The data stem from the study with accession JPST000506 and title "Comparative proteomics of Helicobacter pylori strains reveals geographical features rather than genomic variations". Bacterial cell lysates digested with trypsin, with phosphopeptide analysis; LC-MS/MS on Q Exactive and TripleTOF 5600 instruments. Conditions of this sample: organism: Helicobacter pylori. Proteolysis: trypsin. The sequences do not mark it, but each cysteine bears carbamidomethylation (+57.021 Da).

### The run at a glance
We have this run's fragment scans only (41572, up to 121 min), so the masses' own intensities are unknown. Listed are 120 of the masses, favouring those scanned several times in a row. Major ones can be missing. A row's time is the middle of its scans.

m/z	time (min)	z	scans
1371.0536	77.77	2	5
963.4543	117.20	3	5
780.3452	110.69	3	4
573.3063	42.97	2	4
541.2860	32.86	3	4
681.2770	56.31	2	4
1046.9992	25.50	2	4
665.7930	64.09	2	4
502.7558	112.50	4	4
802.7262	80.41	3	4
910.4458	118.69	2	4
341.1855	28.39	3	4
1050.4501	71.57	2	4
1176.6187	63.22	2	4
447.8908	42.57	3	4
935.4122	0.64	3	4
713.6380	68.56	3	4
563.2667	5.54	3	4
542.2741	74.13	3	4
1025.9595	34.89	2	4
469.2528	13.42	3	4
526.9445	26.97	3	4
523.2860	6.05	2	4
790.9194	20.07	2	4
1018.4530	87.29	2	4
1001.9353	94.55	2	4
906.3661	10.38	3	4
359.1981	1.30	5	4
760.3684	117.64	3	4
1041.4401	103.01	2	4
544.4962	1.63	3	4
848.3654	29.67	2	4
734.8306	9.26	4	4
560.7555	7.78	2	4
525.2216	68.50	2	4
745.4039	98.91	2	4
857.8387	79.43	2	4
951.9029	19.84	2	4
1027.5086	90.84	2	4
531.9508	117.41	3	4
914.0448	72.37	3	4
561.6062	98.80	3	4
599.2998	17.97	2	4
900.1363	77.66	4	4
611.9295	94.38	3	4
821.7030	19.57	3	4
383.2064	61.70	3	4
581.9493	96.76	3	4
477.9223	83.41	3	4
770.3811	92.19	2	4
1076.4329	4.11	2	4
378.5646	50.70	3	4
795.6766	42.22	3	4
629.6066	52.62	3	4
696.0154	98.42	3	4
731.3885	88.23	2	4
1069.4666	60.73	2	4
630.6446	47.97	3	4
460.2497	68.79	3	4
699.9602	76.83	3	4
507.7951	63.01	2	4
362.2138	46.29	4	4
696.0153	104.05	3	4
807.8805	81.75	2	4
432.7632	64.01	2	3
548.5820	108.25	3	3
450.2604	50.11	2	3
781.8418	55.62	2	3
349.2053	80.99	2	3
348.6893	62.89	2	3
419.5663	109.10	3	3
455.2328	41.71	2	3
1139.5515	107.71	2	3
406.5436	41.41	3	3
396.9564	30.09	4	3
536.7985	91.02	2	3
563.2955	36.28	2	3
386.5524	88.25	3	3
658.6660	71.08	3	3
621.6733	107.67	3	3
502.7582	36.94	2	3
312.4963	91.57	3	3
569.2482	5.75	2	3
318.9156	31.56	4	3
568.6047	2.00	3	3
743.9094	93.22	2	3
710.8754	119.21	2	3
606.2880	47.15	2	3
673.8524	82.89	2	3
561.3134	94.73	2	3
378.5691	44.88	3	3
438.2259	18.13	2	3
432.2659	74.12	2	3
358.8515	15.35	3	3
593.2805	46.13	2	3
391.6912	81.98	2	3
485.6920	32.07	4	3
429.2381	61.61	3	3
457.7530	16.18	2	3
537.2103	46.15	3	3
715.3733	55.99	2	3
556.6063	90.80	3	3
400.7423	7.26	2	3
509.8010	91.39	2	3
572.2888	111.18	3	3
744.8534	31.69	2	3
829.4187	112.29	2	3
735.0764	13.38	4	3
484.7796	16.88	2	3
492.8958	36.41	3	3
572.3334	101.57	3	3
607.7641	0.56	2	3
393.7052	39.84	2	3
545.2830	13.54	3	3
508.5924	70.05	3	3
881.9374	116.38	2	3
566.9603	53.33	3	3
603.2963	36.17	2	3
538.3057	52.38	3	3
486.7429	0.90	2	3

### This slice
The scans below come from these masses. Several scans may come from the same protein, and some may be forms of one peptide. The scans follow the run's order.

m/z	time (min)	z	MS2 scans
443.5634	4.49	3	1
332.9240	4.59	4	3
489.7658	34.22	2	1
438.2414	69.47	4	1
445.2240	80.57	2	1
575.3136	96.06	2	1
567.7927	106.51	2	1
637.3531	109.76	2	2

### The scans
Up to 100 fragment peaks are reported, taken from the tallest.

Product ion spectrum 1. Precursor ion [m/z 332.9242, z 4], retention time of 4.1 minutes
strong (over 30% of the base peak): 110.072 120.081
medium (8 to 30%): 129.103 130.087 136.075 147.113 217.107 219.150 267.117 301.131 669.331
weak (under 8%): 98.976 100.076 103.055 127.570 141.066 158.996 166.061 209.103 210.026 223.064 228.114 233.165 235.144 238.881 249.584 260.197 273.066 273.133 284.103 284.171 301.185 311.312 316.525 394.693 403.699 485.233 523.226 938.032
Interpreted peaks:
147.11  y1 +K
284.17  y2 +H
669.33  y6
403.70  y7++ +H
485.23  y8++ +Y
129.10  y1-H2O
130.09  y1-NH3
394.69  y7-H2O++
233.17  a2
209.10  internal-HA
273.13  internal-YH-CO
301.13  internal-YH
110.07  imm(H)
120.08  imm(F)
136.08  imm(Y)
ID: LFVYHAENAHK - confident
From: Protoporphyrinogen IX oxidase (BCM300_01379, A0A0M8NGP0) (or a close relative)

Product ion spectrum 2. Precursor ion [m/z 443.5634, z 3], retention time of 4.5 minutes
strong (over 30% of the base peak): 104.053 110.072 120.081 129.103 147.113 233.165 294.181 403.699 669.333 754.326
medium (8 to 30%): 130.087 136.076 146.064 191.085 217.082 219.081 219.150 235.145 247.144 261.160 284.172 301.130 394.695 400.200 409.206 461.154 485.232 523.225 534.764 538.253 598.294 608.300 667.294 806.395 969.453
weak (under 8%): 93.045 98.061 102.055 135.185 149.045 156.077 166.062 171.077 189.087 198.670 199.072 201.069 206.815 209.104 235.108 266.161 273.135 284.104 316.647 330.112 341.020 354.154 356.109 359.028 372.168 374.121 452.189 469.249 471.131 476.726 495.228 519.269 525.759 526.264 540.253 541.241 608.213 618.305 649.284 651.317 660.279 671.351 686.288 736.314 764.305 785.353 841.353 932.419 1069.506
Same neutral mass as scan 1, at another charge and at about the same time. The peaks in common include scan 1's y1, y2, y6, y7++ and y8++.
Interpreted peaks:
147.11  y1 +K
284.17  y2 +H
469.25  y4 +NA
598.29  y5 +E
669.33  y6 +A
806.40  y7 +H
403.70  y7++
969.45  y8 +Y
485.23  y8++
534.76  y9++ +V
608.30  y10++ +F
261.16  b2 +LF
129.10  y1-H2O
130.09  y1-NH3
266.16  y2-H2O
651.32  y6-H2O
394.70  y7-H2O++
525.76  y9-H2O++
233.17  a2
209.10  internal-HA
219.15  internal-FV-CO
247.14  internal-FV
273.14  internal-YH-CO
301.13  internal-YH
372.17  internal-YHA
400.20  internal-VYH
452.19  internal-HAEN
102.06  imm(E)
110.07  imm(H)
120.08  imm(F)
136.08  imm(Y)
ID: LFVYHAENAHK - confident
From: Protoporphyrinogen IX oxidase (BCM300_01379, A0A0M8NGP0) (or a close relative)

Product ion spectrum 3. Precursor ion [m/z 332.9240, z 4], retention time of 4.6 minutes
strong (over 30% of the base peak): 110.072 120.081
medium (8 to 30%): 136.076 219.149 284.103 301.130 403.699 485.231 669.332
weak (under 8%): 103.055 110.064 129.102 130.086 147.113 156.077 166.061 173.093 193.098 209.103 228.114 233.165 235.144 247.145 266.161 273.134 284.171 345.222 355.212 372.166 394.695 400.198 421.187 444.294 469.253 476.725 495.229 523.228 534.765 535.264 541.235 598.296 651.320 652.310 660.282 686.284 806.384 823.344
Same precursor as scan 1. The peaks in common include that scan's y1, y2, y6, y7++ and y8++.
Interpreted peaks:
147.11  y1 +K
284.17  y2 +H
355.21  y3 +A
469.25  y4 +N
598.30  y5 +E
669.33  y6 +A
806.38  y7 +H
403.70  y7++
485.23  y8++ +Y
534.77  y9++ +V
129.10  y1-H2O
130.09  y1-NH3
266.16  y2-H2O
651.32  y6-H2O
652.31  y6-NH3
394.70  y7-H2O++
233.17  a2
209.10  internal-HA
219.15  internal-FV-CO
247.15  internal-FV
273.13  internal-YH-CO
301.13  internal-YH
372.17  internal-YHA
400.20  internal-VYH
110.07  imm(H)
120.08  imm(F)
136.08  imm(Y)
535.26  y9++ isotope
ID: LFVYHAENAHK - confident
From: Protoporphyrinogen IX oxidase (BCM300_01379, A0A0M8NGP0) (or a close relative)

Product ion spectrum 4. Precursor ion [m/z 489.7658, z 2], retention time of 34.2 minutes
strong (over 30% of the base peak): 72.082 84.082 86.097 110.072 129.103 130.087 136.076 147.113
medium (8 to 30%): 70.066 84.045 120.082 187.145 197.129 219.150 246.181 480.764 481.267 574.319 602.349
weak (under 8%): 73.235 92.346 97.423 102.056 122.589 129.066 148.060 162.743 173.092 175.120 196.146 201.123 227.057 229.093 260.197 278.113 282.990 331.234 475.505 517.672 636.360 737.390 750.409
Interpreted peaks:
147.11  y1 +K
260.20  y2 +L
331.23  y3 +A
574.32  y5 +NE
737.39  y6 +Y
129.10  y1-H2O
130.09  y1-NH3
480.76  parent-H2O++
84.05  imm(E-H2O)
84.08  imm(K-NH3)
86.10  imm(L/I)
102.06  imm(E)
136.08  imm(Y)
481.27  parent-H2O++ isotope
ID: QLYNEALK - probable
From: ATP-dependent DNA helicase RecG (recG, O26051)

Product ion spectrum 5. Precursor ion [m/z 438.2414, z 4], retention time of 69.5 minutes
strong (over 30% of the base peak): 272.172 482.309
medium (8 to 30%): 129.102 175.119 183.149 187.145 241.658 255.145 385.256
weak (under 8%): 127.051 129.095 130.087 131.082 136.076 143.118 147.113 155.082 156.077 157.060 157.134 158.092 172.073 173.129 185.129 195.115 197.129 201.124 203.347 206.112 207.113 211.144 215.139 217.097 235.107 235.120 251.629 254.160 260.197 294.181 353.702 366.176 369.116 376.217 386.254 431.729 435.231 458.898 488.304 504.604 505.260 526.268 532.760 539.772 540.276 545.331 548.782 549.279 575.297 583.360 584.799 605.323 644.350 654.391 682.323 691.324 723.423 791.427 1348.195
Interpreted peaks:
175.12  y1 +R
272.17  y2 +P
385.26  y3 +I
482.31  y4 +P
241.66  y4++
583.36  y5 +T
654.39  y6 +A
172.07  b2 +GN
431.73  b8++
505.26  b9++ +F
548.78  b10++ +S
158.09  y1-NH3
254.16  y2-H2O
255.15  y2-NH3
539.77  b10-H2O++
575.30  b11-H2O++
173.13  internal-SL-CO
183.15  internal-PI-CO
201.12  internal-SL
207.11  internal-FS-CO
211.14  internal-PI
217.10  internal-FS-H2O
235.11  internal-FS
235.12  internal-PH
435.23  internal-PHSL
540.28  b10-H2O++ isotope
549.28  b10++ isotope
ID: GNKPHSLQFSATPIPR - confident
From: ATP-dependent DNA helicase RecG (recG, O26051)

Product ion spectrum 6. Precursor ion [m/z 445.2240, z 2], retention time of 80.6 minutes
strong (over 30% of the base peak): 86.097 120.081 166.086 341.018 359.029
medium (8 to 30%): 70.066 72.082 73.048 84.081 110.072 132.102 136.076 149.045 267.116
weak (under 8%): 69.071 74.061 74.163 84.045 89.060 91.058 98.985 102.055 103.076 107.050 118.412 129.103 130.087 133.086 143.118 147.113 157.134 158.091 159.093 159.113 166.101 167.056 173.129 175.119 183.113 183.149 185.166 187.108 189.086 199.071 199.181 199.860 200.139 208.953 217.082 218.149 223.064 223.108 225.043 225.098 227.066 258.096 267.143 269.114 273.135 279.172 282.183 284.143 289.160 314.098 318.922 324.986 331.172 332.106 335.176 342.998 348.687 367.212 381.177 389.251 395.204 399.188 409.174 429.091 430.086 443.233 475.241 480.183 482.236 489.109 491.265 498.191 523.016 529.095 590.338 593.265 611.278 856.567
Interpreted peaks:
166.09  y1 +F
279.17  y2 +L
395.20  b4
482.24  b5 +S
611.28  b6 +E
593.27  b6-H2O
143.12  a2
367.21  a4
84.05  imm(E-H2O)
86.10  imm(L/I)
102.06  imm(E)
110.07  imm(H)
120.08  imm(F)
ID: LGSHSELF - unlikely
From: Addiction module toxin RelE (yafQ_1, A0A377RM50), if the peptide is right

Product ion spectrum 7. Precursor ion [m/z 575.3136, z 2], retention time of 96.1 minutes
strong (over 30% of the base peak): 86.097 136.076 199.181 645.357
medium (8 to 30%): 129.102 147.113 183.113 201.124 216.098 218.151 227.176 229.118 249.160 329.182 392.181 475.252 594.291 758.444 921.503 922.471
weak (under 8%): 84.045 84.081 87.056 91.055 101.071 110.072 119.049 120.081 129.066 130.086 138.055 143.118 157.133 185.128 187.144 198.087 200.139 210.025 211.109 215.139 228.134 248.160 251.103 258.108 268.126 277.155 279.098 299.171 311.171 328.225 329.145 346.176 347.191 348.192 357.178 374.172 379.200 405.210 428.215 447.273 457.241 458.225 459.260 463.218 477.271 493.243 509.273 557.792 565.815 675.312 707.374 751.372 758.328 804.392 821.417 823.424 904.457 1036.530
Interpreted peaks:
147.11  y1 +K
218.15  y2 +A
347.19  y3 +E
475.25  y4 +Q
645.36  y6 +AV
758.44  y7 +L
921.50  y8 +Y
1036.53  y9 +D
229.12  b2 +LD
392.18  b3 +Y
129.10  y1-H2O
130.09  y1-NH3
200.14  y2-H2O
329.18  y3-H2O
457.24  y4-H2O
458.23  y4-NH3
211.11  b2-H2O
374.17  b3-H2O
201.12  a2
157.13  internal-LA-CO
185.13  internal-LA
228.13  internal-VQ
249.16  internal-YL-CO
251.10  internal-DY-CO
258.11  internal-QE
277.16  internal-YL
279.10  internal-DY
299.17  internal-AVQ
329.15  internal-QEA
348.19  internal-YLA
357.18  internal-VQE
428.22  internal-AVQE
463.22  internal-DYLA
84.05  imm(E-H2O)
84.08  imm(K-NH3)
86.10  imm(L/I)
101.07  imm(Q)
136.08  imm(Y)
ID: LDYLAVQEAK - confident
From: Lipoprotein (DD776_05855, A0A496JBL9)

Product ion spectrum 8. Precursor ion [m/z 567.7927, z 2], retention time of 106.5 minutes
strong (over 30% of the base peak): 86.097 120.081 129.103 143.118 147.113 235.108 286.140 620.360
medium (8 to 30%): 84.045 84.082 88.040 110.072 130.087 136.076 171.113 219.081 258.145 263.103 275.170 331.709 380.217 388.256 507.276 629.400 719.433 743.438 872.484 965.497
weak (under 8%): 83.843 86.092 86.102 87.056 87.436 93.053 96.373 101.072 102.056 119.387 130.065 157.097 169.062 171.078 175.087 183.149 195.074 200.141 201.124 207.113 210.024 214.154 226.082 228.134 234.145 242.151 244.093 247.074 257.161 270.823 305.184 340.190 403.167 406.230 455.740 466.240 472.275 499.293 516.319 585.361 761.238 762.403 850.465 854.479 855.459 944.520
Interpreted peaks:
147.11  y1 +K
275.17  y2 +Q
388.26  y3 +I
516.32  y4 +Q
629.40  y5 +L
743.44  y6 +N
872.48  y7 +E
263.10  b2 +DF
129.10  y1-H2O
130.09  y1-NH3
257.16  y2-H2O
258.15  y2-NH3
499.29  y4-NH3
854.48  y7-H2O
855.46  y7-NH3
88.04  a1
235.11  a2
200.14  internal-NL-CO
214.15  internal-LQ-CO
226.08  internal-EN-H2O
228.13  internal-NL
242.15  internal-LQ
244.09  internal-EN
84.05  imm(E-H2O)
84.08  imm(K-NH3)
86.10  imm(L/I)
87.06  imm(N)
101.07  imm(Q)
102.06  imm(E)
120.08  imm(F)
ID: DFENLQIQK - confident
From: CMP-N-acetylneuraminic acid synthetase (HGK51_01665, A0ABD7CE94)

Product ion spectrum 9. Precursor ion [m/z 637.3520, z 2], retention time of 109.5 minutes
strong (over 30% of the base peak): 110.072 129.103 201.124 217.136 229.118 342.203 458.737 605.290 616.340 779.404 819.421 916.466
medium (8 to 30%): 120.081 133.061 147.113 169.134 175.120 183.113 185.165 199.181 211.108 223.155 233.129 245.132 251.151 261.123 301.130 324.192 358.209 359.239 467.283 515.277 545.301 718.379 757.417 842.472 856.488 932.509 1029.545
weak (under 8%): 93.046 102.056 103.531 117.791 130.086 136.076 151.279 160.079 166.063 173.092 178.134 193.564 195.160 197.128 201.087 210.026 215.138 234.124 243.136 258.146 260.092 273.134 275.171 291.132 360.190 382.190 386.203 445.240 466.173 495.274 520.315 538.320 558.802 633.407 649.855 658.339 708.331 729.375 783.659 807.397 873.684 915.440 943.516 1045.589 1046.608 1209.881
Interpreted peaks:
147.11  y1 +K
275.17  y2 +Q
605.29  y6
718.38  y7 +L
819.42  y8 +T
932.51  y9 +I
1045.59  y10 +L
229.12  b2 +EV
342.20  b3 +L
129.10  y1-H2O
130.09  y1-NH3
258.15  y2-NH3
386.20  y3-H2O
211.11  b2-H2O
324.19  b3-H2O
538.32  b5-H2O
102.06  a1
201.12  a2
ID: EVLITLGGSEQK - confident
From: CMP-N-acetylneuraminic acid synthetase (HGK51_01665, A0ABD7CE94)
Probably mixed in: LMLHYAGELAR [z=2] - y1 175.12, b2 245.13, y3 359.24, b4 495.27, y5 545.30, y6 616.34, b5 658.34, b6 729.38, y7 779.40, b8 915.44, y8 916.47, y9 1029.55

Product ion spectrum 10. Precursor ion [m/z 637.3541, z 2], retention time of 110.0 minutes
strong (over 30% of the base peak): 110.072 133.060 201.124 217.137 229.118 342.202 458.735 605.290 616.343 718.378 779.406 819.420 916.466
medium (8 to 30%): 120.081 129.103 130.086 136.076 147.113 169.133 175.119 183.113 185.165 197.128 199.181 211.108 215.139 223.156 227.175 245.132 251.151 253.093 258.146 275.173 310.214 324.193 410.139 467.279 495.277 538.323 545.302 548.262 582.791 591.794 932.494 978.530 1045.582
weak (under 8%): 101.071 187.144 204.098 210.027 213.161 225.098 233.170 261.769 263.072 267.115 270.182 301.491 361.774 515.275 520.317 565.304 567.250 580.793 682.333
Same precursor as scan 9. Recurring here: that scan's b3, y1, y2, y6, y7, y8, y9 and y10.
Interpreted peaks:
147.11  y1 +K
275.17  y2 +Q
548.26  y5 +GSE
605.29  y6 +G
718.38  y7 +L
819.42  y8 +T
932.49  y9 +I
1045.58  y10 +L
229.12  b2 +EV
342.20  b3 +L
129.10  y1-H2O
130.09  y1-NH3
258.15  y2-NH3
211.11  b2-H2O
324.19  b3-H2O
538.32  b5-H2O
201.12  a2
185.17  internal-VL-CO
187.14  internal-IT-CO
197.13  internal-IT-H2O
199.18  internal-LI-CO
213.16  internal-VL
215.14  internal-IT
227.18  internal-LI
101.07  imm(Q)
ID: EVLITLGGSEQK - confident
From: CMP-N-acetylneuraminic acid synthetase (HGK51_01665, A0ABD7CE94)
Probably mixed in: LMLHYAGELAR [z=2] - y1 175.12, b2 245.13, b4 495.28, y5 545.30, y6 616.34, y7 779.41, y8 916.47

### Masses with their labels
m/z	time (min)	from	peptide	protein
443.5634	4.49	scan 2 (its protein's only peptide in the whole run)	LFVYHAENAHK	Protoporphyrinogen IX oxidase (A0A0M8NGP0) (or a close relative) (rests on one peptide)
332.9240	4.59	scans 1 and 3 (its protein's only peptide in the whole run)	LFVYHAENAHK	Protoporphyrinogen IX oxidase (A0A0M8NGP0) (or a close relative) (rests on one peptide)
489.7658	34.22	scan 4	QLYNEALK	recG
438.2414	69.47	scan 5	GNKPHSLQFSATPIPR	recG
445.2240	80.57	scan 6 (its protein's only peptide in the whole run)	LGSHSELF (only a guess)	Addiction module toxin RelE (A0A377RM50), if the peptide is right (rests on one peptide)
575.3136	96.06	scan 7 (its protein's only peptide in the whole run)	LDYLAVQEAK	Lipoprotein (A0A496JBL9) (rests on one peptide)
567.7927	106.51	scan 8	DFENLQIQK	CMP-N-acetylneuraminic acid synthetase (A0ABD7CE94)
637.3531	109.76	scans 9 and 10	EVLITLGGSEQK	CMP-N-acetylneuraminic acid synthetase (A0ABD7CE94)

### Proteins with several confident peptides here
- Scans 4 and 5: 2 peptides of ATP-dependent DNA helicase RecG (recG, O26051). These scans cover residues 293-300 and 374-389 of its 623 residues.
- Scans 8, 9 and 10: 2 peptides of CMP-N-acetylneuraminic acid synthetase (HGK51_01665, A0ABD7CE94). These scans cover residues 151-162 and 265-273 of its 297 residues.